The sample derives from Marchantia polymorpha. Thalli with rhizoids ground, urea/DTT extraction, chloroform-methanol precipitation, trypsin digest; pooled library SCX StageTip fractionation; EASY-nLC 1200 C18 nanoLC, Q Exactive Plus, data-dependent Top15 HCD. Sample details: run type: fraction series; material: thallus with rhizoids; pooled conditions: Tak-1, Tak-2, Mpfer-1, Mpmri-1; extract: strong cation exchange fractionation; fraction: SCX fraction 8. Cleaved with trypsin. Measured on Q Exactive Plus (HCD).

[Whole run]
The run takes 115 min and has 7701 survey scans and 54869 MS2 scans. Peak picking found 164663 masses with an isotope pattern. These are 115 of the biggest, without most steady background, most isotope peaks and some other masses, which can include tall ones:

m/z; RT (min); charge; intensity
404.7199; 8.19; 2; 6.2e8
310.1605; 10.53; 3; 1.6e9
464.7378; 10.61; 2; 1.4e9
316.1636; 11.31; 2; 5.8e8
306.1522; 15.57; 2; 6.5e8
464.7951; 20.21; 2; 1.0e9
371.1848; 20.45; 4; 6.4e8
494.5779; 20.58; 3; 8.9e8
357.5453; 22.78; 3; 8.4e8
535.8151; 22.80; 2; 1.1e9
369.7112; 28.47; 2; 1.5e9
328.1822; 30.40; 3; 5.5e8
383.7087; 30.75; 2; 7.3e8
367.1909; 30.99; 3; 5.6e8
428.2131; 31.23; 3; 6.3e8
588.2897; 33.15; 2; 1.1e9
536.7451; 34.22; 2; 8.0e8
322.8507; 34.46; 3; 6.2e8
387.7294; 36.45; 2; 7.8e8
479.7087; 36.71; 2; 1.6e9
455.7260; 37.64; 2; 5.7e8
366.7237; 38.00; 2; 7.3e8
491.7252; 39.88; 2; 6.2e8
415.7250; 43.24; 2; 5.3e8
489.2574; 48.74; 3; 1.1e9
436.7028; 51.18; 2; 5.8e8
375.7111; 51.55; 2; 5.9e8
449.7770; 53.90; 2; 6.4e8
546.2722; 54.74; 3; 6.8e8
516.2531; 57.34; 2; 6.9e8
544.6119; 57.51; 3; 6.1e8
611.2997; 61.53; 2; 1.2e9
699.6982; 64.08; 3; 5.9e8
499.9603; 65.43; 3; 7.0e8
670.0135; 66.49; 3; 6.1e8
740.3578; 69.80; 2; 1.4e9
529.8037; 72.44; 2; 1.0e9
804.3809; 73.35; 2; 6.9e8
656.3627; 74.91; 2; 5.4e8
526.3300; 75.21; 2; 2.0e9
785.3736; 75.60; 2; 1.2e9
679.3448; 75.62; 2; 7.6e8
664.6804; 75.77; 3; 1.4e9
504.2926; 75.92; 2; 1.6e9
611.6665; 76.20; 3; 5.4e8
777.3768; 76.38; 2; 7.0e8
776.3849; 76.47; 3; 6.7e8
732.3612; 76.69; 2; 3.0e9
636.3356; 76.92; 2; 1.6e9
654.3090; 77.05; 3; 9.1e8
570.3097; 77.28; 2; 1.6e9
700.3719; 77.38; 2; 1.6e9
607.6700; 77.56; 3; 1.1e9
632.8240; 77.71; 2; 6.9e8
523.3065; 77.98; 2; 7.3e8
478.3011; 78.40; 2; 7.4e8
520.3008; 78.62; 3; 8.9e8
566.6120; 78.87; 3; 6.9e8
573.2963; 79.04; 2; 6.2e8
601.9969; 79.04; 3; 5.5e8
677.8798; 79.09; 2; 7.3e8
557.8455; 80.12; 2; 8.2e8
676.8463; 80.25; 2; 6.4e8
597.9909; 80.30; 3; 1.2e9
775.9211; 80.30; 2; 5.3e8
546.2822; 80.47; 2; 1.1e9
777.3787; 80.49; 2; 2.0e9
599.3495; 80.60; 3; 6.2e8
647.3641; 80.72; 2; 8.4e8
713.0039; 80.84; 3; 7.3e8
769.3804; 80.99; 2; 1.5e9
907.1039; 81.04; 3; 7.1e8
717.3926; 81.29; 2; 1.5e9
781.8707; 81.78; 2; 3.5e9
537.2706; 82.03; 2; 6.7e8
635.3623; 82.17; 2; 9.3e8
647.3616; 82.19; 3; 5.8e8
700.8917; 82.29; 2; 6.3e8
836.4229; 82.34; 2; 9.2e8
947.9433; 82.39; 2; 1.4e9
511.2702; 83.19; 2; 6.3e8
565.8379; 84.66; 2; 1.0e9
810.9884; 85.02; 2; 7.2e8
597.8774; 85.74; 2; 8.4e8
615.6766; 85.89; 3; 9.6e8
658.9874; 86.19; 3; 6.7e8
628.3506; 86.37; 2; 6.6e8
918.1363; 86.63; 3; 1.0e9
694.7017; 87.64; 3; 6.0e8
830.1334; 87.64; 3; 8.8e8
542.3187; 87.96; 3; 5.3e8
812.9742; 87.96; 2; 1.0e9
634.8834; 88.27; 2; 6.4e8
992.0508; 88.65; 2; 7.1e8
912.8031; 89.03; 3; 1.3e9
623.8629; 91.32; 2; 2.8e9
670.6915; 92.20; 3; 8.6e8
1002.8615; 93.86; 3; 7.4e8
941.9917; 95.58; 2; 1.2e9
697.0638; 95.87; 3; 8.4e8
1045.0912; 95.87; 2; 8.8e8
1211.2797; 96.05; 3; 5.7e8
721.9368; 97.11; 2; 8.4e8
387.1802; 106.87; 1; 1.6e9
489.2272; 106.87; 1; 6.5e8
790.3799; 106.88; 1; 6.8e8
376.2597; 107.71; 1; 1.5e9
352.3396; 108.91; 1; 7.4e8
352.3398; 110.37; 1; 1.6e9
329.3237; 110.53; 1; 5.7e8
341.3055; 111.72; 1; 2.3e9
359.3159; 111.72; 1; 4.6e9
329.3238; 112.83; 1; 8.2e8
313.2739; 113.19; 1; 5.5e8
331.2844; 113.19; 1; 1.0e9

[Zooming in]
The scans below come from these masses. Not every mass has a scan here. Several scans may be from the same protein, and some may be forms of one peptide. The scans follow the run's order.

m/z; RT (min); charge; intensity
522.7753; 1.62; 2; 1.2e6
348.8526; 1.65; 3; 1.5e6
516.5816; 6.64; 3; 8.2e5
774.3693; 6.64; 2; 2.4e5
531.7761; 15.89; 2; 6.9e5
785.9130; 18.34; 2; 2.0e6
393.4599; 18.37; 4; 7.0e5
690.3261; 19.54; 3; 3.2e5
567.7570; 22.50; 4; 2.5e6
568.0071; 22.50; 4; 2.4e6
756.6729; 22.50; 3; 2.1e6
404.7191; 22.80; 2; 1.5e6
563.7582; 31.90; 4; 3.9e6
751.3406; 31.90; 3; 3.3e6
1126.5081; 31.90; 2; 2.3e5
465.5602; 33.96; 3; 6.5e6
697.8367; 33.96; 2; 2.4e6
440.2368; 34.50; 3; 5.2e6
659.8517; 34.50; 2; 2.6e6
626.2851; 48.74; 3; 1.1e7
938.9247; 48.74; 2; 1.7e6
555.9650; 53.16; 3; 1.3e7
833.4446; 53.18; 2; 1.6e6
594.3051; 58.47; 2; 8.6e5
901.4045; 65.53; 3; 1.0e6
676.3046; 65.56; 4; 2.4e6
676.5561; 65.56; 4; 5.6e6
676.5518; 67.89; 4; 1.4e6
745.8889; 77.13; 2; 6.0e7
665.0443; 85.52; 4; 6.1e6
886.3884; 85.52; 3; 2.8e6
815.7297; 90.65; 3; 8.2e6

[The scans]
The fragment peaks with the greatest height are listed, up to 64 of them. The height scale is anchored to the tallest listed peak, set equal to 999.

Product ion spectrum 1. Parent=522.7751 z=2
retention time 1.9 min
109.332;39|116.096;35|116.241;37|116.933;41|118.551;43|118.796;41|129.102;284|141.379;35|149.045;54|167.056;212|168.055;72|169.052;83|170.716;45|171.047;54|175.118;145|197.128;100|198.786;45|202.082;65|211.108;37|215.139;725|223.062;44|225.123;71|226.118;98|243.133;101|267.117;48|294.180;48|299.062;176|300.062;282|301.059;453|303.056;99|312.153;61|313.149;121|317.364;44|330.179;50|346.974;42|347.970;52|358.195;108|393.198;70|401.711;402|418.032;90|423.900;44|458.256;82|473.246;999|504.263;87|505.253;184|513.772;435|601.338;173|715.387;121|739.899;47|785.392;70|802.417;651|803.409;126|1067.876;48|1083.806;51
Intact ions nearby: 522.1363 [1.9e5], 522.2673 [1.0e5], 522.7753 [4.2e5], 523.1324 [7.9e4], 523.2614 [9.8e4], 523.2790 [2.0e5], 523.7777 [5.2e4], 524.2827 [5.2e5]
Ion assignments: 175.12 [y1 +R] | 473.25 [y4 +PNS] | 601.34 [y5 +K] | 715.39 [y6 +N] | 358.20 [y6++] | 802.42 [y7 +S] | 401.71 [y7++] | 458.26 [y8++ +I] | 243.13 [b2 +EI] | 785.39 [y7-NH3] | 393.20 [y7-NH3++] | 225.12 [b2-H2O] | 312.15 [b3-H2O] | 215.14 [a2] | 513.77 [precursor-H2O++] | 202.08 [int SN] | 330.18 [int SNK]
Leading candidate: EISNKPNSR - confident, 99%
Source protein: GYF domain-containing protein (MARPO_0013s0059, A0A2R6XI92)

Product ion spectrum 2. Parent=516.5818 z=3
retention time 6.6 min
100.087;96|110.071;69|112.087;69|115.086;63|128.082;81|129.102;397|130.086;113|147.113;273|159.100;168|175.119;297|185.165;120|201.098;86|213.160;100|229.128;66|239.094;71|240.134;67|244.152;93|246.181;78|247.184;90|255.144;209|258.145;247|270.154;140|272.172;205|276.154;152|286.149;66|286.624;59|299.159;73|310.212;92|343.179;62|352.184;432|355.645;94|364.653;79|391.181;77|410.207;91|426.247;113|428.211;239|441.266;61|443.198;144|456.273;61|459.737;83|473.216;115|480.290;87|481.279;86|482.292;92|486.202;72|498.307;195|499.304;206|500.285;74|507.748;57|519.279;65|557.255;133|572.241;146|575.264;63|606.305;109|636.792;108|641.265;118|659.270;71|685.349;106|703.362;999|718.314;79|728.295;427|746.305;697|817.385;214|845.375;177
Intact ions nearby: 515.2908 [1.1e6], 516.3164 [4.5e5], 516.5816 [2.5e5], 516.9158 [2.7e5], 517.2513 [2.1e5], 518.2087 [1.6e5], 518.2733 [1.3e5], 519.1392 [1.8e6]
Ion assignments: 147.11 [y1 +K] | 276.15 [y2 +E] | 391.18 [y3 +D] | 519.28 [y4 +K] | 606.31 [y5 +S] | 703.36 [y6 +P] | 352.18 [y6++] | 443.20 [b4] | 572.24 [b5 +E] | 286.62 [b5++] | 659.27 [b6 +S] | 746.31 [b7 +S] | 845.38 [b8 +V] | 636.79 [b12++] | 129.10 [y1-H2O] | 130.09 [y1-NH3] | 258.15 [y2-H2O] | 685.35 [y6-H2O] | 343.18 [y6-H2O++] | 641.27 [b6-H2O] | 728.30 [b7-H2O] | 364.65 [b7-H2O++] | 718.31 [a7] | 428.21 [int PSKD] | 557.26 [int PSKDE] | 112.09 [imm. R-NH3]
Leading candidate: RNGDESSVPSKDEK - confident, 99%
Source protein: GYF domain-containing protein (MARPO_0013s0059, A0A2R6XI92)

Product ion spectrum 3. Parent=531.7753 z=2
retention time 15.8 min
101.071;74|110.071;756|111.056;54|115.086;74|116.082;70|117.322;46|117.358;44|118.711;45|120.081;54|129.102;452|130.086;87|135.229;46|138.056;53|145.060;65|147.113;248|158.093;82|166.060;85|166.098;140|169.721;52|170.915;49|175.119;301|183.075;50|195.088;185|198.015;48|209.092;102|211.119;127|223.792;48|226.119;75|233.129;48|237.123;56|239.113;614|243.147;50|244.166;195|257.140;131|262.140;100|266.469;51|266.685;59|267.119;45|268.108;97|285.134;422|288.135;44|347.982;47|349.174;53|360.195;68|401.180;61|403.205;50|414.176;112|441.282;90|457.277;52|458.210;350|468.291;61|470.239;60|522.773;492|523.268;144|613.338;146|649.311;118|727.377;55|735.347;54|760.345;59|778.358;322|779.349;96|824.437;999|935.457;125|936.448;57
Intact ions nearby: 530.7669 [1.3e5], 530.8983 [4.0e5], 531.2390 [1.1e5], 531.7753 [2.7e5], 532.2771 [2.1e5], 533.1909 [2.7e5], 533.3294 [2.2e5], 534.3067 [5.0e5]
Ion assignments: 175.12 [y1 +R] | 403.21 [y3 +NN] | 613.34 [y5 +PI] | 727.38 [y6 +N] | 824.44 [y7 +P] | 239.11 [b2 +HT] | 158.09 [y1-NH3] | 211.12 [a2] | 522.77 [precursor-H2O++] | 110.07 [imm. H]
Leading candidate: HTPNPINNR - likely, 80%
Source protein: GYF domain-containing protein (MARPO_0013s0059, A0A2R6XI92), if the peptide is right

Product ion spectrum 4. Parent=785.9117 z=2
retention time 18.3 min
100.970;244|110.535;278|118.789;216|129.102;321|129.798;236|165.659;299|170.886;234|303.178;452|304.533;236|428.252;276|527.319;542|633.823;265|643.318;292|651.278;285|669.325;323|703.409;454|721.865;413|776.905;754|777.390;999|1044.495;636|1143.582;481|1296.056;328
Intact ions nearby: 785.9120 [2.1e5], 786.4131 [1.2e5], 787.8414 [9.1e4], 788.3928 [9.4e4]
Ion assignments: 643.32 [y6] | 1044.50 [y11] | 1143.58 [y12 +V] | 721.87 [y15++ +GEI] | 428.25 [b4] | 527.32 [b5 +V] | 633.82 [b13++] | 129.10 [y1-H2O] | 776.91 [precursor-H2O++] | 777.39 [precursor-NH3++]
Leading candidate: KGEIVSSGAVHNSTGK - probable, 90%
Source protein: GYF domain-containing protein (MARPO_0013s0059, A0A2R6XI92)

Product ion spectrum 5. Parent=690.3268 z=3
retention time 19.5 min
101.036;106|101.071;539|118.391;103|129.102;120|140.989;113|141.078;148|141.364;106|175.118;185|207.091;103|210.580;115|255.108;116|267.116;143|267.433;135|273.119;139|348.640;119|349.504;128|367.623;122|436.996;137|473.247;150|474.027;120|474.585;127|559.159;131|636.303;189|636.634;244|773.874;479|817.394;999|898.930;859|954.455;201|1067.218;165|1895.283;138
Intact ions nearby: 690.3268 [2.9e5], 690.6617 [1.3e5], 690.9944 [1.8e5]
Ion assignments: 175.12 [y1 +R] | 473.25 [y4 +PNS] | 773.87 [y14++] | 817.39 [y15++ +S] | 898.93 [y16++ +Y] | 273.12 [b3 +GSQ] | 954.46 [y17-NH3++] | 255.11 [b3-H2O] | 101.07 [imm. Q]
Leading candidate: GSQYSGSSDREISNKPNSR - probable, 90%
Source protein: GYF domain-containing protein (MARPO_0013s0059, A0A2R6XI92)

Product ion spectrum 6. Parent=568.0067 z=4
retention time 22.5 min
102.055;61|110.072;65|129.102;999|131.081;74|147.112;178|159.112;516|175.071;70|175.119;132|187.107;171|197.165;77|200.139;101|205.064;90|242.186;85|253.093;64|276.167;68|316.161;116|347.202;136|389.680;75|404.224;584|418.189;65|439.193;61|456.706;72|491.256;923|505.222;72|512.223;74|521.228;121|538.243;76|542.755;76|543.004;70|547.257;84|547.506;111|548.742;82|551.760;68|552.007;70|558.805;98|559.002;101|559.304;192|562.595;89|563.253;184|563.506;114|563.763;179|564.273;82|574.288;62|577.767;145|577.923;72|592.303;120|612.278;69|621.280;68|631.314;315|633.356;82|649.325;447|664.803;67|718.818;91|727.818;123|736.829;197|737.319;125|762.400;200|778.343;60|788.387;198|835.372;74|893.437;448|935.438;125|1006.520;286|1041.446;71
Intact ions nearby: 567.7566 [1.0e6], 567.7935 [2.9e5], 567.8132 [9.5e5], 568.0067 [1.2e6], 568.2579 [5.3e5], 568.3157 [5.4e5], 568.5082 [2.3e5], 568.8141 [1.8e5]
Ion assignments: 175.12 [y1 +R] | 276.17 [y2 +T] | 347.20 [y3 +A] | 404.22 [y4 +G] | 491.26 [y5 +S] | 592.30 [y6 +T] | 649.33 [y7 +G] | 187.11 [b2 +SV] | 439.19 [b4 +DH] | 456.71 [b8++] | 1041.45 [b9 +E] | 521.23 [b9++] | 577.77 [b10++ +L] | 621.28 [b11++ +S] | 664.80 [b12++ +S] | 736.83 [b14++ +SG] | 574.29 [y6-H2O] | 631.31 [y7-H2O] | 316.16 [y7-H2O++] | 778.34 [y8-H2O] | 389.68 [y8-H2O++] | 835.37 [y9-H2O] | 418.19 [y9-H2O++] | 505.22 [y11-H2O++] | 548.74 [y12-H2O++] | 512.22 [b9-H2O++] | 612.28 [b11-H2O++] | 727.82 [b14-H2O++] | 159.11 [a2] | 563.25 [precursor-H2O++++] | 175.07 [int SS] | 205.06 [int GM[Oxidation]] | 253.09 [int DH] | 102.06 [imm. E] | 110.07 [imm. H] | 563.51 [precursor-H2O++++ iso1]
Leading candidate: SVDHEKSEELSSSGM[Oxidation]GTSGATR with an M+1 precursor - confident, 99%
Source protein: GYF domain-containing protein (MARPO_0013s0059, A0A2R6XI92)

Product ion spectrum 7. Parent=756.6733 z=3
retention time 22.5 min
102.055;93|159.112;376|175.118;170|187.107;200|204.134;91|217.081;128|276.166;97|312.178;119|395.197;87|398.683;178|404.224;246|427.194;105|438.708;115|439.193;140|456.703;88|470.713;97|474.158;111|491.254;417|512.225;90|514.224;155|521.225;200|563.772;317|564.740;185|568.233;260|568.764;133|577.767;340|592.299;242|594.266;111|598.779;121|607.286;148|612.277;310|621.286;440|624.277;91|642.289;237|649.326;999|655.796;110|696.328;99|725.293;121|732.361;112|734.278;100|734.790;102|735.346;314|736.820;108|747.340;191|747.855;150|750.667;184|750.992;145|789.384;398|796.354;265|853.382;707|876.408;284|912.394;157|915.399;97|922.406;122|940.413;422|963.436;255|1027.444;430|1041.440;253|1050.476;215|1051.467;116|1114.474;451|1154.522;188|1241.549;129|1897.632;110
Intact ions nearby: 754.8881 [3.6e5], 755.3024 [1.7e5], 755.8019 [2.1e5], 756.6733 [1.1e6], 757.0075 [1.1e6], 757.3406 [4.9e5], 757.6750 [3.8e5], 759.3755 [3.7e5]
Ion assignments: 175.12 [y1 +R] | 276.17 [y2 +T] | 404.22 [y4 +GA] | 491.25 [y5 +S] | 592.30 [y6 +T] | 649.33 [y7 +G] | 796.35 [y8 +M[Oxidation]] | 398.68 [y8++] | 853.38 [y9 +G] | 427.19 [y9++] | 940.41 [y10 +S] | 470.71 [y10++] | 1027.44 [y11 +S] | 514.22 [y11++] | 1114.47 [y12 +S] | 915.40 [y18++] | 187.11 [b2 +SV] | 439.19 [b4 +DH] | 568.23 [b5 +E] | 696.33 [b6 +K] | 912.39 [b8 +SE] | 456.70 [b8++] | 1041.44 [b9 +E] | 521.23 [b9++] | 1154.52 [b10 +L] | 577.77 [b10++] | 1241.55 [b11 +S] | 621.29 [b11++] | 736.82 [b14++ +SSG] | 732.36 [y8-CH4SO] | 789.38 [y9-CH4SO] | 395.20 [y9-CH4SO++] | 876.41 [y10-CH4SO] | 922.41 [y10-H2O] | 438.71 [y10-CH4SO++] | 1050.48 [y12-CH4SO] | 512.23 [b9-H2O++] | 568.76 [b10-H2O++] | 612.28 [b11-H2O++] | 655.80 [b12-H2O++] | 159.11 [a2] | 750.67 [precursor-H2O+++] | 750.99 [precursor-NH3+++] | 217.08 [int SE] | 102.06 [imm. E]
Leading candidate: SVDHEKSEELSSSGM[Oxidation]GTSGATR - confident, 99%
Source protein: GYF domain-containing protein (MARPO_0013s0059, A0A2R6XI92)

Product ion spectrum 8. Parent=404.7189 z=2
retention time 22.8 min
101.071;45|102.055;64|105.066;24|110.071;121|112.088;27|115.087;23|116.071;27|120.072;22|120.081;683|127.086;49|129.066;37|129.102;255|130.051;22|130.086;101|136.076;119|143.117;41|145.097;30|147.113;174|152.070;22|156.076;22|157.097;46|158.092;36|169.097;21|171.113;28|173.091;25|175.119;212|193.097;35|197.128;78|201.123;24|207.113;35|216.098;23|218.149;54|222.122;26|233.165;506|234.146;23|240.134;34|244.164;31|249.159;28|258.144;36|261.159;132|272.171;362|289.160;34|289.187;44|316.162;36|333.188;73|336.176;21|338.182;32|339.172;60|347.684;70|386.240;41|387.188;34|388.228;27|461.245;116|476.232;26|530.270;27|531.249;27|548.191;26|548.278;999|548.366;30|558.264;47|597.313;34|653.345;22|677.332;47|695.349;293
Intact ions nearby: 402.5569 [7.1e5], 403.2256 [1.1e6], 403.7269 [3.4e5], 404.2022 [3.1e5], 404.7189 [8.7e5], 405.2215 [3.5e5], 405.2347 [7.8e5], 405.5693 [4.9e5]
Ion assignments: 175.12 [y1 +R] | 333.19 [y3 +SA] | 461.25 [y4 +Q] | 548.28 [y5 +S] | 695.35 [y6 +F] | 261.16 [b2 +LF] | 158.09 [y1-NH3] | 316.16 [y3-NH3] | 222.12 [y4-H2O++] | 530.27 [y5-H2O] | 531.25 [y5-NH3] | 677.33 [y6-H2O] | 339.17 [y6-H2O++] | 233.17 [a2] | 216.10 [int SQ] | 101.07 [imm. Q] | 112.09 [imm. R-NH3] | 120.08 [imm. F]
Leading candidate: LFSQSAR - probable, 90%
Source protein: PrpF protein (Mp_3g18680, A0AAF6B2A2)

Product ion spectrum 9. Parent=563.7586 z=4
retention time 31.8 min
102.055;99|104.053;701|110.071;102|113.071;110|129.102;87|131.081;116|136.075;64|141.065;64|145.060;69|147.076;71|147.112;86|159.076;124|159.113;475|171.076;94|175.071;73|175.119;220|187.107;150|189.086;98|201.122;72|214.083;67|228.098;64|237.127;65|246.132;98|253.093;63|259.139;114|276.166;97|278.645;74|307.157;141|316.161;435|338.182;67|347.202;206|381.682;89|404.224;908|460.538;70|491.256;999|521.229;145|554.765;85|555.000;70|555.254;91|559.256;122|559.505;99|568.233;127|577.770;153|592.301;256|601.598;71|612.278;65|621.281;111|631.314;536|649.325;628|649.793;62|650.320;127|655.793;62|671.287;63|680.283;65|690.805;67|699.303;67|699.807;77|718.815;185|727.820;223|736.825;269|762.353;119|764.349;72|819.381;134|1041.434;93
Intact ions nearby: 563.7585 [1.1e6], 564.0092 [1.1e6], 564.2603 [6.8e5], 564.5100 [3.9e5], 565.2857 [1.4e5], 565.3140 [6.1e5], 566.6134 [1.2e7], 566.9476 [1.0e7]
Compared with scan 7, this peptide measures about 15.99 Da lighter. Shared peaks include scan 7's b11++, b14++, y1, y2, y4, y5, y6 and y7.
Ion assignments: 175.12 [y1 +R] | 276.17 [y2 +T] | 347.20 [y3 +A] | 404.22 [y4 +G] | 491.26 [y5 +S] | 246.13 [y5++] | 592.30 [y6 +T] | 649.33 [y7 +G] | 187.11 [b2 +SV] | 568.23 [b5 +DHE] | 1041.43 [b9] | 521.23 [b9++] | 577.77 [b10++ +L] | 621.28 [b11++ +S] | 736.83 [b14++ +SSG] | 259.14 [y2-NH3] | 237.13 [y5-H2O++] | 631.31 [y7-H2O] | 316.16 [y7-H2O++] | 762.35 [y8-H2O] | 381.68 [y8-H2O++] | 819.38 [y9-H2O] | 612.28 [b11-H2O++] | 655.79 [b12-H2O++] | 699.30 [b13-H2O++] | 699.81 [b13-NH3++] | 727.82 [b14-H2O++] | 159.11 [a2] | 559.26 [precursor-H2O++++] | 559.51 [precursor-NH3++++] | 131.08 [int GT-CO] | 141.07 [int GT-H2O] | 145.06 [int SG] | 147.08 [int SS-CO] | 159.08 [int GT] | 171.08 [int TS-H2O] | 175.07 [int SS] | 189.09 [int TS] | 201.12 [int LS] | 253.09 [int DH] | 102.06 [imm. E] | 104.05 [imm. M] | 110.07 [imm. H]
Leading candidate: SVDHEKSEELSSSGMGTSGATR - confident, 99%
Source protein: GYF domain-containing protein (MARPO_0013s0059, A0A2R6XI92)

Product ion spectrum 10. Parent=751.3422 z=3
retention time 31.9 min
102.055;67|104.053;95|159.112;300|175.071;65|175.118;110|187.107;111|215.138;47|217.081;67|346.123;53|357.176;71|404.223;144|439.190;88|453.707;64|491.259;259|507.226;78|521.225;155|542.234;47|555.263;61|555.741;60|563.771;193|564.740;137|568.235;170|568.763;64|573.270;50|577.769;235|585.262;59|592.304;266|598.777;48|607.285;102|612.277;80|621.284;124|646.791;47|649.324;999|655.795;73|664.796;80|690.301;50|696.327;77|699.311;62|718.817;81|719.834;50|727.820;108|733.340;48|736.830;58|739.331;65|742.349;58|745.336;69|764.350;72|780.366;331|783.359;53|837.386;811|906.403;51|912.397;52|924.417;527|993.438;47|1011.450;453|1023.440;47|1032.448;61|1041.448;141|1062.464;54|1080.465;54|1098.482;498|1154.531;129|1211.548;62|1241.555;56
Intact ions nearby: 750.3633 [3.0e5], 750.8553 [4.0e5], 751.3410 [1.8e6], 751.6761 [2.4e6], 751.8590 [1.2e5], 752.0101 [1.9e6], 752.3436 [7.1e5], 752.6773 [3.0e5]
The same neutral mass as scan 9, in a different charge state and at about the same time. The peaks in common include scan 9's b10++, b11++, b14++, y1, y4, y5, y6 and y7.
Ion assignments: 175.12 [y1 +R] | 404.22 [y4 +GAT] | 491.26 [y5 +S] | 592.30 [y6 +T] | 649.32 [y7 +G] | 780.37 [y8 +M] | 837.39 [y9 +G] | 924.42 [y10 +S] | 1011.45 [y11 +S] | 1098.48 [y12 +S] | 1211.55 [y13 +L] | 187.11 [b2 +SV] | 439.19 [b4 +DH] | 568.24 [b5 +E] | 696.33 [b6 +K] | 783.36 [b7 +S] | 912.40 [b8 +E] | 1041.45 [b9 +E] | 521.23 [b9++] | 1154.53 [b10 +L] | 577.77 [b10++] | 1241.56 [b11 +S] | 621.28 [b11++] | 664.80 [b12++ +S] | 736.83 [b14++ +SG] | 906.40 [y10-H2O] | 453.71 [y10-H2O++] | 993.44 [y11-H2O] | 1080.47 [y12-H2O] | 1023.44 [b9-H2O] | 568.76 [b10-H2O++] | 612.28 [b11-H2O++] | 655.80 [b12-H2O++] | 699.31 [b13-H2O++] | 727.82 [b14-H2O++] | 159.11 [a2] | 745.34 [precursor-H2O+++] | 175.07 [int SS] | 217.08 [int SE] | 346.12 [int SEE] | 102.06 [imm. E] | 104.05 [imm. M]
Leading candidate: SVDHEKSEELSSSGMGTSGATR - confident, 99%
Source protein: GYF domain-containing protein (MARPO_0013s0059, A0A2R6XI92)

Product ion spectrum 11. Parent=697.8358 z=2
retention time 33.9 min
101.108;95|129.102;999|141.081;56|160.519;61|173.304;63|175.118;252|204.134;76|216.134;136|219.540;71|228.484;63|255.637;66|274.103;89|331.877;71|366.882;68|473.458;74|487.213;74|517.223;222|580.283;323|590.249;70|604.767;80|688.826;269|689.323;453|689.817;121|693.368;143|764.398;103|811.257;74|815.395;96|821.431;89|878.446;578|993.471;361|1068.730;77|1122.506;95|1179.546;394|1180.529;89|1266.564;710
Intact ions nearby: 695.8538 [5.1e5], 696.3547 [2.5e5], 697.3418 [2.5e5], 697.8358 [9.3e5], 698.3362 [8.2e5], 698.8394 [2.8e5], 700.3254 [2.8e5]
Ion assignments: 175.12 [y1 +R] | 580.28 [y5] | 693.37 [y6 +I] | 764.40 [y7 +A] | 821.43 [y8 +G] | 878.45 [y9 +G] | 993.47 [y10 +D] | 1122.51 [y11 +E] | 1179.55 [y12 +G] | 1266.56 [y13 +S] | 216.13 [b2 +KS] | 517.22 [b5 +GED] | 815.40 [b9] | 101.11 [a1] | 688.83 [precursor-H2O++] | 689.32 [precursor-NH3++] | 274.10 [int SGE]
Leading candidate: KSGEDGGAIGNFSR - confident, 99%
Source protein: GYF domain-containing protein (MARPO_0013s0059, A0A2R6XI92)

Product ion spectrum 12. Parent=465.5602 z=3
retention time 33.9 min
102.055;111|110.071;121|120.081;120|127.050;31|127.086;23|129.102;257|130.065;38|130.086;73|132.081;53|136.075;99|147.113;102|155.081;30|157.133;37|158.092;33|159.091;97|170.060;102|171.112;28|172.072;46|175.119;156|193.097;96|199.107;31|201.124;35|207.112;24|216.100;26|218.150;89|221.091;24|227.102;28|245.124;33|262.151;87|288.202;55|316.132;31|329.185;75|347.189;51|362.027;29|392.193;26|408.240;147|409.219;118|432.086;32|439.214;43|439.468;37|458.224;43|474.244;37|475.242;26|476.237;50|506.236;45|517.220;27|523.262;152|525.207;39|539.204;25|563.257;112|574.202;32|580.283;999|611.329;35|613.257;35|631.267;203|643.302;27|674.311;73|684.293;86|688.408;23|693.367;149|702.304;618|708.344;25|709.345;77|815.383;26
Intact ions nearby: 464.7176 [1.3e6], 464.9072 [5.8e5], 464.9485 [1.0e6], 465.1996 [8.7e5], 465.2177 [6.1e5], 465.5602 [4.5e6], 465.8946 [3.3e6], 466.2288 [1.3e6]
Same neutral mass as scan 11, in a different charge state and at about the same time. Recurring here: that scan's b5, b9, y1, y5 and y6.
Ion assignments: 175.12 [y1 +R] | 262.15 [y2 +S] | 409.22 [y3 +F] | 523.26 [y4 +N] | 580.28 [y5 +G] | 693.37 [y6 +I] | 347.19 [y6++] | 517.22 [b5] | 631.27 [b7 +GG] | 702.30 [b8 +A] | 815.38 [b9 +I] | 158.09 [y1-NH3] | 245.12 [y2-NH3] | 392.19 [y3-NH3] | 506.24 [y4-NH3] | 563.26 [y5-NH3] | 199.11 [b2-NH3] | 613.26 [b7-H2O] | 684.29 [b8-H2O] | 674.31 [a8] | 171.11 [int IG] | 172.07 [int GN] | 102.06 [imm. E] | 120.08 [imm. F]
Leading candidate: KSGEDGGAIGNFSR - confident, 99%
Source protein: GYF domain-containing protein (MARPO_0013s0059, A0A2R6XI92)

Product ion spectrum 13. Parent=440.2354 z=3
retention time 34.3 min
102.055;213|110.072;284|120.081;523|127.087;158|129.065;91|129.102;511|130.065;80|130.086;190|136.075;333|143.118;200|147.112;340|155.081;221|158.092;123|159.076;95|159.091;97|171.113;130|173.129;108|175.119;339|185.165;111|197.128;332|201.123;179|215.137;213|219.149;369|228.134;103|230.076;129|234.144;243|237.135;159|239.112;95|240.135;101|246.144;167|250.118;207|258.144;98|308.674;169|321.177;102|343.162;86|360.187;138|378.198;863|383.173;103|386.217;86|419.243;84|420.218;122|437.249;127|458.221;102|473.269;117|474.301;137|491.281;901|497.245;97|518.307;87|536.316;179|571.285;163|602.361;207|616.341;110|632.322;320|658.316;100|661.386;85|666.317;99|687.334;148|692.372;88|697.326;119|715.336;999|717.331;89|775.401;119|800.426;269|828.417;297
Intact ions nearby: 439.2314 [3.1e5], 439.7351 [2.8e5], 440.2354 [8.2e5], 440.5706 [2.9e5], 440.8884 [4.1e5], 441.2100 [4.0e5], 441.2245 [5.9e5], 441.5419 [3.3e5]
Ion assignments: 147.11 [y1 +K] | 234.14 [y2 +S] | 321.18 [y3 +S] | 378.20 [y4 +G] | 491.28 [y5 +L] | 246.14 [y5++] | 661.39 [y7 +GI] | 571.29 [b5] | 658.32 [b6 +S] | 715.34 [b7 +G] | 828.42 [b8 +I] | 129.10 [y1-H2O] | 130.09 [y1-NH3] | 360.19 [y4-H2O] | 473.27 [y5-H2O] | 127.09 [b2-NH3++] | 697.33 [b7-H2O] | 800.43 [a8] | 240.14 [int SGI-H2O] | 258.14 [int SGI] | 102.06 [imm. E]
Leading candidate: LRDEGSGILGSSK - confident, 99%
Source protein: GYF domain-containing protein (MARPO_0013s0059, A0A2R6XI92)

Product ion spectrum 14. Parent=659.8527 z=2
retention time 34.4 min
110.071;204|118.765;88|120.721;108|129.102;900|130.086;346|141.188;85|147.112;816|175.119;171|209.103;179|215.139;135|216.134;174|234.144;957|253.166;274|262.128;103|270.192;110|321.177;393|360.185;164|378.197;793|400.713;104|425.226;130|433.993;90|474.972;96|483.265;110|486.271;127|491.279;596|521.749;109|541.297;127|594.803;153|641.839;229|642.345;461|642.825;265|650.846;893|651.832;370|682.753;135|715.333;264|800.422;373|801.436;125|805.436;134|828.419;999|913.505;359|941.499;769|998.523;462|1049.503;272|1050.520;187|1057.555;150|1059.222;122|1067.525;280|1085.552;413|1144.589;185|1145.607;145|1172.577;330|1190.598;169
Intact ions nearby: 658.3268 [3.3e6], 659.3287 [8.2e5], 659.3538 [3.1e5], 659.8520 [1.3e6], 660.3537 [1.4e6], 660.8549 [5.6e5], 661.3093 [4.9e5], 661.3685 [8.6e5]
Same neutral mass as scan 13, at another charge and at about the same time. Shared peaks include that scan's b7, b8, y1, y2, y3, y4 and y5.
Ion assignments: 147.11 [y1 +K] | 234.14 [y2 +S] | 321.18 [y3 +S] | 378.20 [y4 +G] | 491.28 [y5 +L] | 805.44 [y9] | 1049.50 [y11 +DE] | 270.19 [b2 +LR] | 715.33 [b7] | 828.42 [b8 +I] | 941.50 [b9 +L] | 998.52 [b10 +G] | 1085.55 [b11 +S] | 1172.58 [b12 +S] | 129.10 [y1-H2O] | 130.09 [y1-NH3] | 216.13 [y2-H2O] | 360.19 [y4-H2O] | 594.80 [y12-NH3++] | 253.17 [b2-NH3] | 800.42 [a8] | 913.51 [a9] | 1057.56 [a11] | 1144.59 [a12] | 650.85 [precursor-H2O++]
Leading candidate: LRDEGSGILGSSK - confident, 99%
Source protein: GYF domain-containing protein (MARPO_0013s0059, A0A2R6XI92)

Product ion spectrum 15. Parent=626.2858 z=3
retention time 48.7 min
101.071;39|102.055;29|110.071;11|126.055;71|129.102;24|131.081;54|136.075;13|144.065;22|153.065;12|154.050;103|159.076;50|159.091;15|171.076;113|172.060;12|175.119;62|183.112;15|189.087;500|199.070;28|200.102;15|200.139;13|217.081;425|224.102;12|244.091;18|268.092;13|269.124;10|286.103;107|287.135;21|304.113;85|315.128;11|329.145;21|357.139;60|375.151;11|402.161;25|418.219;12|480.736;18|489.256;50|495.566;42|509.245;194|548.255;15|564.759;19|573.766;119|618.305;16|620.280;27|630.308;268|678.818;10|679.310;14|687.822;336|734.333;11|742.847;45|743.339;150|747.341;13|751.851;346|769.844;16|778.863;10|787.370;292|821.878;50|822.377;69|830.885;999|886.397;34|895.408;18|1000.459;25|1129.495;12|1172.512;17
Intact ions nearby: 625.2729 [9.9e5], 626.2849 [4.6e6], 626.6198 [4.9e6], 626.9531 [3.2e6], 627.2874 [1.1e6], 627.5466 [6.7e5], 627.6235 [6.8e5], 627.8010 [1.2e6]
Ion assignments: 175.12 [y1 +R] | 418.22 [y3 +GW] | 489.26 [y4 +A] | 747.34 [y6 +EE] | 480.74 [y8++ +GR] | 509.25 [y9++ +G] | 573.77 [y10++ +E] | 630.31 [y11++ +L] | 687.82 [y12++ +D] | 751.85 [y13++ +Q] | 787.37 [y14++ +A] | 830.89 [y15++ +S] | 895.41 [y16++ +E] | 217.08 [b2 +SE] | 304.11 [b3 +S] | 375.15 [b4 +A] | 1000.46 [y9-NH3] | 1129.50 [y10-NH3] | 564.76 [y10-H2O++] | 678.82 [y12-H2O++] | 679.31 [y12-NH3++] | 742.85 [y13-H2O++] | 743.34 [y13-NH3++] | 778.86 [y14-NH3++] | 821.88 [y15-H2O++] | 822.38 [y15-NH3++] | 886.40 [y16-H2O++] | 199.07 [b2-H2O] | 286.10 [b3-H2O] | 357.14 [b4-H2O] | 189.09 [a2] | 620.28 [precursor-H2O+++] | 131.08 [int SA-CO] | 159.08 [int SA] | 200.10 [int AQ] | 244.09 [int QD] | 269.12 [int SAQ-H2O] | 287.14 [int SAQ] | 315.13 [int AQD] | 402.16 [int SAQD] | 101.07 [imm. Q] | 102.06 [imm. E] | 159.09 [imm. W]
Leading candidate: SESAQDLEGGREEAGWR - confident, 99%
Source protein: GYF domain-containing protein (MARPO_0013s0059, A0A2R6XI92)

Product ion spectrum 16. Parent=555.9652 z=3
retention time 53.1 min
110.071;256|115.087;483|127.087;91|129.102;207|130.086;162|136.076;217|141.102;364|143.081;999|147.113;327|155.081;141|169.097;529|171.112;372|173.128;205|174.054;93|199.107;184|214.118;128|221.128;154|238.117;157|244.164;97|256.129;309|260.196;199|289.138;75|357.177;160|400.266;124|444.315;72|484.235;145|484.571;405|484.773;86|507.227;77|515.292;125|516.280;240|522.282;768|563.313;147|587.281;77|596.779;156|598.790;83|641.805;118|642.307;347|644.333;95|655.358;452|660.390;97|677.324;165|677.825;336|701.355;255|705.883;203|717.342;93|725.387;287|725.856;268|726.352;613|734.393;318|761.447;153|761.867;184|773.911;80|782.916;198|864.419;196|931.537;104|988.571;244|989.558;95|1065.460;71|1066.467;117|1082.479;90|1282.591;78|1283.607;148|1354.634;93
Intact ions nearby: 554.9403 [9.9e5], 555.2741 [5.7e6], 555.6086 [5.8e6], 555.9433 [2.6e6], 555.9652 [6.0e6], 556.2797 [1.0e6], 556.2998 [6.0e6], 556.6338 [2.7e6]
Ion assignments: 147.11 [y1 +K] | 260.20 [y2 +I] | 444.32 [y4 +AL] | 660.39 [y6 +SE] | 761.45 [y7 +T] | 931.54 [y9 +GL] | 988.57 [y10 +G] | 563.31 [y11++ +H] | 655.36 [y13++ +PS] | 705.88 [y14++ +T] | 734.39 [y15++ +G] | 782.92 [y16++ +P] | 522.28 [y16+++] | 199.11 [b2 +TP] | 256.13 [b3 +G] | 357.18 [b4 +T] | 129.10 [y1-H2O] | 130.09 [y1-NH3] | 725.39 [y15-H2O++] | 773.91 [y16-H2O++] | 238.12 [b3-H2O] | 171.11 [a2] | 110.07 [imm. H]
Leading candidate: TPGTPSHGGLTSEALIK - confident, 99%
Source protein: GYF domain-containing protein (MARPO_0013s0059, A0A2R6XI92)

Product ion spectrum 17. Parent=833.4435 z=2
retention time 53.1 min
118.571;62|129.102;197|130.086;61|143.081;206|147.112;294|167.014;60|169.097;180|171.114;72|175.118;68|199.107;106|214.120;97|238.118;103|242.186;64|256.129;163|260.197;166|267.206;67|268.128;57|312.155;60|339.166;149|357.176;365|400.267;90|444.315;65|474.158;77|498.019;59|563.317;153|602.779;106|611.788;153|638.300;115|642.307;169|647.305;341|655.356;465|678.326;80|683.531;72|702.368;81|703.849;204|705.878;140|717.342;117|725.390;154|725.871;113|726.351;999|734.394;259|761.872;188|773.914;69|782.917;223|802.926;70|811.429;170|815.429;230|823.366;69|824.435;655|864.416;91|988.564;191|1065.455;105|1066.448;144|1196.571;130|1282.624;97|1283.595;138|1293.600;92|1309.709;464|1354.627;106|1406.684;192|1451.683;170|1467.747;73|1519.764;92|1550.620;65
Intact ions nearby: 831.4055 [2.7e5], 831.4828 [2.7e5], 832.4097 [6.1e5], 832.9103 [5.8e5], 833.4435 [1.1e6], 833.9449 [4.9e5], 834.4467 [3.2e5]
Same neutral mass as scan 16, in a different charge state and at about the same time. Recurring here: that scan's y2, y4, y10, y11++, y13++, y14++, y15++ and y16++.
Ion assignments: 147.11 [y1 +K] | 260.20 [y2 +I] | 444.32 [y4 +AL] | 988.56 [y10] | 563.32 [y11++ +H] | 1309.71 [y13 +PS] | 655.36 [y13++] | 705.88 [y14++ +T] | 734.39 [y15++ +G] | 782.92 [y16++ +P] | 199.11 [b2 +TP] | 256.13 [b3 +G] | 357.18 [b4 +T] | 678.33 [b7 +PSH] | 611.79 [b13++] | 1293.60 [b14 +A] | 647.31 [b14++] | 1406.68 [b15 +L] | 703.85 [b15++] | 1519.76 [b16 +I] | 129.10 [y1-H2O] | 130.09 [y1-NH3] | 242.19 [y2-H2O] | 725.39 [y15-H2O++] | 725.87 [y15-NH3++] | 773.91 [y16-H2O++] | 238.12 [b3-H2O] | 339.17 [b4-H2O] | 602.78 [b13-H2O++] | 638.30 [b14-H2O++] | 171.11 [a2] | 824.44 [precursor-H2O++]
Leading candidate: TPGTPSHGGLTSEALIK - confident, 99%
Source protein: GYF domain-containing protein (MARPO_0013s0059, A0A2R6XI92)

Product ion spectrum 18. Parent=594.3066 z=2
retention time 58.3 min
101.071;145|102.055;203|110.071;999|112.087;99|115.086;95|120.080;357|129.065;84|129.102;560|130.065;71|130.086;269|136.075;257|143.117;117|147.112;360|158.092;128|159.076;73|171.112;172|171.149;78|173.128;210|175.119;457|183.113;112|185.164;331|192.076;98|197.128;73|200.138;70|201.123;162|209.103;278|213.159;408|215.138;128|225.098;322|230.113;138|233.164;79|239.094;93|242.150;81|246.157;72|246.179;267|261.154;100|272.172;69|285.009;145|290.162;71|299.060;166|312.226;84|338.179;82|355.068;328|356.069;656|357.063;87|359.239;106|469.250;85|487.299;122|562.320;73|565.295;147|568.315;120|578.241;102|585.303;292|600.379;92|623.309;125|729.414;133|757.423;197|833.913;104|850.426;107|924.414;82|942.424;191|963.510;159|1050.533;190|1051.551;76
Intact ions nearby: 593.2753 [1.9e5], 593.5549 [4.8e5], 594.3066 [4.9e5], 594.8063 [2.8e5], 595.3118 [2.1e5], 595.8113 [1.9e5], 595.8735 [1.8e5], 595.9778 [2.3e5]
Ion assignments: 147.11 [y1 +K] | 246.18 [y2 +V] | 565.30 [y5 +FGD] | 850.43 [y8 +AVD] | 963.51 [y9 +L] | 1050.53 [y10 +S] | 225.10 [b2 +HS] | 338.18 [b3 +L] | 623.31 [b6 +AVD] | 942.42 [b9 +FGD] | 129.10 [y1-H2O] | 130.09 [y1-NH3] | 924.41 [b9-H2O] | 585.30 [precursor-H2O++] | 110.07 [imm. H] | 120.08 [imm. F]
Leading candidate: HSLAVDFGDVK - confident, 99%
Source protein: YqgF/RNase H-like domain-containing protein (AXG93_3104s1020, A0A176WR63)

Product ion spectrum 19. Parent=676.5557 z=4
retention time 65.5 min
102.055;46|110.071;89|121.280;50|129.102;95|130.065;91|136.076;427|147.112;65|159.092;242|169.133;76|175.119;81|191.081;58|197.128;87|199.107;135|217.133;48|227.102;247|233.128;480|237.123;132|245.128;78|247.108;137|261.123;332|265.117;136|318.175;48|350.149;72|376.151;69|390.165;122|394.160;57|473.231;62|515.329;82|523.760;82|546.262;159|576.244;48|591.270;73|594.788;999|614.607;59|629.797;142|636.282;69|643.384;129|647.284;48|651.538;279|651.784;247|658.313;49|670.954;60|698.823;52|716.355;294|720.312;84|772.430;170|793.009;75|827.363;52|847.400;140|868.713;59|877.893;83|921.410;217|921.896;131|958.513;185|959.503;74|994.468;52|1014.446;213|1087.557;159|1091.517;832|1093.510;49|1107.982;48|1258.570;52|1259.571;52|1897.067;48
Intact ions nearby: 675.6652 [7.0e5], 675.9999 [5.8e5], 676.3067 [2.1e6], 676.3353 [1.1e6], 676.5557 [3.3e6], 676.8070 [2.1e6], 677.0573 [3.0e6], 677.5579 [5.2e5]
Ion assignments: 147.11 [y1 +K] | 318.18 [y3 +NG] | 591.27 [y6 +GSE] | 720.31 [y7 +E] | 473.23 [y9++ +PK] | 523.76 [y10++ +T] | 1258.57 [y12 +PD] | 629.80 [y12++] | 827.36 [y15++ +EEH] | 877.89 [y16++ +T] | 921.41 [y17++ +S] | 614.61 [y17+++] | 1014.45 [y18++ +W] | 793.01 [y20+++ +YW] | 651.54 [y22++++ +PE] | 197.13 [b2 +VP] | 129.10 [y1-H2O] | 169.13 [a2] | 390.17 [int PEY] | 576.24 [int PEYW] | 102.06 [imm. E] | 110.07 [imm. H] | 136.08 [imm. Y] | 159.09 [imm. W] | 651.78 [y22++++ iso1] | 1259.57 [y12 iso1]
Leading candidate: VPEYWWSTEEHPDTPKEGSENGK with an M+1 precursor - confident, 99%
Source protein: PrpF protein (Mp_3g18680, A0AAF6B2A2)

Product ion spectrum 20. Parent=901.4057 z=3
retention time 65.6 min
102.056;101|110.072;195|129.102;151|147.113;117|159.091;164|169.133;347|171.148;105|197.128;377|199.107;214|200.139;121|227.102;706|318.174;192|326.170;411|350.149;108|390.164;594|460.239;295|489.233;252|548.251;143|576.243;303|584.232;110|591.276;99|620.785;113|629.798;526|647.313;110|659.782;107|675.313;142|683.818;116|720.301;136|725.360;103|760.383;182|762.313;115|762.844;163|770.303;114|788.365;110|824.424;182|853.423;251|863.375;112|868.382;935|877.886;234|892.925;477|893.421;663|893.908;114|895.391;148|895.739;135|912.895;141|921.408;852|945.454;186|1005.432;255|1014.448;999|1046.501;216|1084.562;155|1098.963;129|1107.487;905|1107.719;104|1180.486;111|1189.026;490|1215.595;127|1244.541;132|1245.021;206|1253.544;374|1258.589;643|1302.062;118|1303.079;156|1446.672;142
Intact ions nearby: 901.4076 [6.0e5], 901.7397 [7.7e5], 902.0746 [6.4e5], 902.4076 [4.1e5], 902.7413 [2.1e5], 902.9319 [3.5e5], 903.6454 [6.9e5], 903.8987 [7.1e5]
Ion assignments: 147.11 [y1 +K] | 318.17 [y3 +NG] | 591.28 [y6 +GSE] | 945.45 [y9 +PKE] | 1046.50 [y10 +T] | 1258.59 [y12 +PD] | 629.80 [y12++] | 762.84 [y14++ +EH] | 877.89 [y16++ +TE] | 921.41 [y17++ +S] | 1014.45 [y18++ +W] | 1107.49 [y19++ +W] | 1189.03 [y20++ +Y] | 1253.54 [y21++ +E] | 1302.06 [y22++ +P] | 868.38 [y22+++] | 197.13 [b2 +VP] | 326.17 [b3 +E] | 489.23 [b4 +Y] | 675.31 [b5 +W] | 129.10 [y1-H2O] | 620.79 [y12-H2O++] | 912.90 [y17-NH3++] | 1005.43 [y18-H2O++] | 1098.96 [y19-NH3++] | 1180.49 [y20-NH3++] | 1244.54 [y21-H2O++] | 1245.02 [y21-NH3++] | 169.13 [a2] | 647.31 [a5] | 895.39 [precursor-H2O+++] | 895.74 [precursor-NH3+++] | 199.11 [int TP] | 227.10 [int PE] | 350.15 [int YW] | 390.16 [int PEY] | 576.24 [int PEYW] | 102.06 [imm. E] | 110.07 [imm. H] | 159.09 [imm. W]
Leading candidate: VPEYWWSTEEHPDTPKEGSENGK - confident, 99%
Source protein: PrpF protein (Mp_3g18680, A0AAF6B2A2)

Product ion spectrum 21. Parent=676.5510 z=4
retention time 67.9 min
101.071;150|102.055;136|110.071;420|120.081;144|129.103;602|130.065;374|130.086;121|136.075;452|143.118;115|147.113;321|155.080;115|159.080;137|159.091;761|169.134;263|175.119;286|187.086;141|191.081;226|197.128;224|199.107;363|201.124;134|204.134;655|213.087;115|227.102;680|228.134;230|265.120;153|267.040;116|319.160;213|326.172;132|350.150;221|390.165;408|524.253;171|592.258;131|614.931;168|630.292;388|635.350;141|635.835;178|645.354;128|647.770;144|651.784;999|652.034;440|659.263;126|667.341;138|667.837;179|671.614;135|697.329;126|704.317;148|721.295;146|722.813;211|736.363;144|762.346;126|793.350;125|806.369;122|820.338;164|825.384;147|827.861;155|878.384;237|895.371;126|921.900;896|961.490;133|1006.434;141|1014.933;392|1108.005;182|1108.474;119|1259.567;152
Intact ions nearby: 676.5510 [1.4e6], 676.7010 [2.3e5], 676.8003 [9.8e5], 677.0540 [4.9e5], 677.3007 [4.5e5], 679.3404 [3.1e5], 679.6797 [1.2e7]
Compared with scan 20, this peptide measures about 0.98 Da heavier. Recurring here: scan 20's b2, b3 and y1. Moved by the same mass, divided by the ion's charge: that scan's y3 to 319.16, y6 to 592.26, y12 to 1259.57, y12++ to 630.29, y16++ to 878.38.
Ion assignments: 147.11 [y1 +K] | 204.13 [y2 +G] | 319.16 [y3 +N[Deamidated]] | 592.26 [y6 +GSE] | 721.30 [y7 +E] | 524.25 [y10++ +TPK] | 1259.57 [y12 +PD] | 630.29 [y12++] | 827.86 [y15++ +EEH] | 878.38 [y16++ +T] | 921.90 [y17++ +S] | 614.93 [y17+++] | 1014.93 [y18++ +W] | 793.35 [y20+++ +YW] | 651.78 [y22++++ +PE] | 197.13 [b2 +VP] | 326.17 [b3 +E] | 722.81 [b11++] | 129.10 [y1-H2O] | 130.09 [y1-NH3] | 1006.43 [y18-NH3++] | 762.35 [b12-H2O++] | 169.13 [a2] | 199.11 [int TP] | 213.09 [int PD] | 227.10 [int PE] | 350.15 [int YW] | 390.17 [int PEY] | 102.06 [imm. E] | 110.07 [imm. H] | 136.08 [imm. Y] | 159.09 [imm. W] | 652.03 [y22++++ iso1]
Leading candidate: VPEYWWSTEEHPDTPKEGSEN[Deamidated]GK - confident, 99%
Source protein: PrpF protein (Mp_3g18680, A0AAF6B2A2)

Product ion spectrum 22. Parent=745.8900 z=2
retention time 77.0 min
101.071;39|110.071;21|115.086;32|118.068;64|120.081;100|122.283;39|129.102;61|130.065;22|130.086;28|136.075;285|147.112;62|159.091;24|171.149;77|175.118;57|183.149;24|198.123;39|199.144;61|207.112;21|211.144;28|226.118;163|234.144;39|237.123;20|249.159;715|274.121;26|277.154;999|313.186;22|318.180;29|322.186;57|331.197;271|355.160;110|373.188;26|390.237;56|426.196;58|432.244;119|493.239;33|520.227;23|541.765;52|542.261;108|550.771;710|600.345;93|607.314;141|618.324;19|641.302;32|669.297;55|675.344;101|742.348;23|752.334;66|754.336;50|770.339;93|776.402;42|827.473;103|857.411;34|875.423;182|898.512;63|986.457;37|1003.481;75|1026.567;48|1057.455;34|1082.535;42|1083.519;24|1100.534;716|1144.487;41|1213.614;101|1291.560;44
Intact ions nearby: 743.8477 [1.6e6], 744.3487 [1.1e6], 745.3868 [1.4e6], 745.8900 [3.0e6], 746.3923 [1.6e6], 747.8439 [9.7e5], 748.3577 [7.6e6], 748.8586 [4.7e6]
Ion assignments: 147.11 [y1 +K] | 234.14 [y2 +S] | 331.20 [y3 +P] | 432.24 [y4 +T] | 618.32 [y5 +W] | 675.34 [y6 +G] | 875.42 [y8 +EA] | 1003.48 [y9 +Q] | 1100.53 [y10 +P] | 550.77 [y10++] | 1213.61 [y11 +L] | 607.31 [y11++] | 277.15 [b2 +YL] | 390.24 [b3 +L] | 129.10 [y1-H2O] | 130.09 [y1-NH3] | 313.19 [y3-H2O] | 857.41 [y8-H2O] | 986.46 [y9-NH3] | 493.24 [y9-H2O++] | 541.77 [y10-H2O++] | 542.26 [y10-NH3++] | 249.16 [a2] | 183.15 [int LP-CO] | 198.12 [int PQ-CO] | 211.14 [int LP] | 226.12 [int PQ] | 355.16 [int PQE] | 426.20 [int PQEA] | 669.30 [int PQEAGW] | 101.07 [imm. Q] | 136.08 [imm. Y] | 159.09 [imm. W]
Leading candidate: YLLPQEAGWTPSK with an M+1 precursor - probable, 90%

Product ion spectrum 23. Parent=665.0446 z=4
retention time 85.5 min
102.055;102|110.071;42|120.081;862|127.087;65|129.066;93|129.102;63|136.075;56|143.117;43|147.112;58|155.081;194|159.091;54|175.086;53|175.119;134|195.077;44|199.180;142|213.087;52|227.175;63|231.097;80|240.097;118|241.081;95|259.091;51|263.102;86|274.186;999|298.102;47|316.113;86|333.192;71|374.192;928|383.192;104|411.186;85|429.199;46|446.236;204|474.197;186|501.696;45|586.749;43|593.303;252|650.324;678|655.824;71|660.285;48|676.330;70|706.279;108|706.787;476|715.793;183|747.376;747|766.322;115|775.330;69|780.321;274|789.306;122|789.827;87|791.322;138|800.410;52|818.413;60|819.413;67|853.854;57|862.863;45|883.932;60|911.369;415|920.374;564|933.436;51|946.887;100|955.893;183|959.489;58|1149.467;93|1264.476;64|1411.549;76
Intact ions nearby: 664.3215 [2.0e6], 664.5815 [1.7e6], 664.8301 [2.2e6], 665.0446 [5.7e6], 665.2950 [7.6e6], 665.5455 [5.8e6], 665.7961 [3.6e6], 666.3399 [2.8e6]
Ion assignments: 175.12 [y1 +R] | 274.19 [y2 +V] | 446.24 [y4 +GD] | 593.30 [y5 +F] | 650.32 [y6 +G] | 747.38 [y7 +P] | 374.19 [y7++] | 818.41 [y8 +A] | 933.44 [y9 +D] | 259.09 [b2 +EE] | 316.11 [b3 +G] | 429.20 [b4 +L] | 715.79 [b12++] | 862.86 [b14++ +FF] | 920.37 [b15++ +D] | 955.89 [b16++ +A] | 800.41 [y8-H2O] | 241.08 [b2-H2O] | 298.10 [b3-H2O] | 411.19 [b4-H2O] | 706.79 [b12-H2O++] | 780.32 [b13-H2O++] | 853.85 [b14-H2O++] | 911.37 [b15-H2O++] | 946.89 [b16-H2O++] | 102.06 [a1] | 231.10 [a2] | 127.09 [int PG-CO] | 155.08 [int PG] | 263.10 [int FD] | 474.20 [int PGFGD] | 110.07 [imm. H] | 120.08 [imm. F]
Leading candidate: EEGLFDSHREDDFFDAPGFGDVR - confident, 99%
Source protein: GYF domain-containing protein (MARPO_0013s0059, A0A2R6XI92)

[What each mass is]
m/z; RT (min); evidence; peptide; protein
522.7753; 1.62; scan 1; EISNKPNSR; GYF domain-containing protein (A0A2R6XI92)
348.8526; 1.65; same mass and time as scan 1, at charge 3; EISNKPNSR; GYF domain-containing protein (A0A2R6XI92)
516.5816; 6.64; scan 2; RNGDESSVPSKDEK; GYF domain-containing protein (A0A2R6XI92)
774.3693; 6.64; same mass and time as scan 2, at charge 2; RNGDESSVPSKDEK; GYF domain-containing protein (A0A2R6XI92)
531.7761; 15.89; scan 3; HTPNPINNR (uncertain); GYF domain-containing protein (A0A2R6XI92), if the peptide is right
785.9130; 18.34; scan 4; KGEIVSSGAVHNSTGK; GYF domain-containing protein (A0A2R6XI92)
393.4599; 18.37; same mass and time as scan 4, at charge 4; KGEIVSSGAVHNSTGK; GYF domain-containing protein (A0A2R6XI92)
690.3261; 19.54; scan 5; GSQYSGSSDREISNKPNSR; GYF domain-containing protein (A0A2R6XI92)
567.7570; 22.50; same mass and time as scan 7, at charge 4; SVDHEKSEELSSSGM[Oxidation]GTSGATR; GYF domain-containing protein (A0A2R6XI92)
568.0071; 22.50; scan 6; SVDHEKSEELSSSGM[Oxidation]GTSGATR with an M+1 precursor; GYF domain-containing protein (A0A2R6XI92)
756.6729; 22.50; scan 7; SVDHEKSEELSSSGM[Oxidation]GTSGATR; GYF domain-containing protein (A0A2R6XI92)
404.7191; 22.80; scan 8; LFSQSAR; PrpF protein (A0AAF6B2A2)
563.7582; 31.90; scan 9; SVDHEKSEELSSSGMGTSGATR; GYF domain-containing protein (A0A2R6XI92)
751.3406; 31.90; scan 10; SVDHEKSEELSSSGMGTSGATR; GYF domain-containing protein (A0A2R6XI92)
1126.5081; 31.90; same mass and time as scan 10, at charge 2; SVDHEKSEELSSSGMGTSGATR; GYF domain-containing protein (A0A2R6XI92)
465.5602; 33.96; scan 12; KSGEDGGAIGNFSR; GYF domain-containing protein (A0A2R6XI92)
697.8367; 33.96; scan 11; KSGEDGGAIGNFSR; GYF domain-containing protein (A0A2R6XI92)
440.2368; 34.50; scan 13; LRDEGSGILGSSK; GYF domain-containing protein (A0A2R6XI92)
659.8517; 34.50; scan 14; LRDEGSGILGSSK; GYF domain-containing protein (A0A2R6XI92)
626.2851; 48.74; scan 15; SESAQDLEGGREEAGWR; GYF domain-containing protein (A0A2R6XI92)
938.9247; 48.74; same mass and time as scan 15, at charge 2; SESAQDLEGGREEAGWR; GYF domain-containing protein (A0A2R6XI92)
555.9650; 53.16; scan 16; TPGTPSHGGLTSEALIK; GYF domain-containing protein (A0A2R6XI92)
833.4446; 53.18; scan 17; TPGTPSHGGLTSEALIK; GYF domain-containing protein (A0A2R6XI92)
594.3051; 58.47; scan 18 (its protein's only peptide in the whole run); HSLAVDFGDVK; YqgF/RNase H-like domain-containing protein (A0A176WR63) (rests on one peptide)
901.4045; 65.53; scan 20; VPEYWWSTEEHPDTPKEGSENGK; PrpF protein (A0AAF6B2A2)
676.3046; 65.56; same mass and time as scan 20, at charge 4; VPEYWWSTEEHPDTPKEGSENGK; PrpF protein (A0AAF6B2A2)
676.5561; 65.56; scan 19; VPEYWWSTEEHPDTPKEGSENGK with an M+1 precursor; PrpF protein (A0AAF6B2A2)
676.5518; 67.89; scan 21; VPEYWWSTEEHPDTPKEGSEN[Deamidated]GK; PrpF protein (A0AAF6B2A2)
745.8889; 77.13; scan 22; YLLPQEAGWTPSK with an M+1 precursor; -
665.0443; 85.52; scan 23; EEGLFDSHREDDFFDAPGFGDVR; GYF domain-containing protein (A0A2R6XI92)
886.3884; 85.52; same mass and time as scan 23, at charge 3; EEGLFDSHREDDFFDAPGFGDVR; GYF domain-containing protein (A0A2R6XI92)
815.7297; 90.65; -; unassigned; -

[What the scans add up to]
- Scans 1, 2, 4, 5, 6, 7, 9, 10, 11, 12, 13, 14, 15, 16, 17 and 23: 10 peptides of GYF domain-containing protein (MARPO_0013s0059, A0A2R6XI92). These scans cover residues 25-37, 85-101, 436-451, 486-508, 538-554, 557-570, 587-600 and 669-709 of its 2195 residues. Scan 3 may belong here too.
- Scans 8, 19, 20 and 21: 2 peptides of PrpF protein (Mp_3g18680, A0AAF6B2A2). These scans cover residues 435-457 and 473-479 of its 479 residues.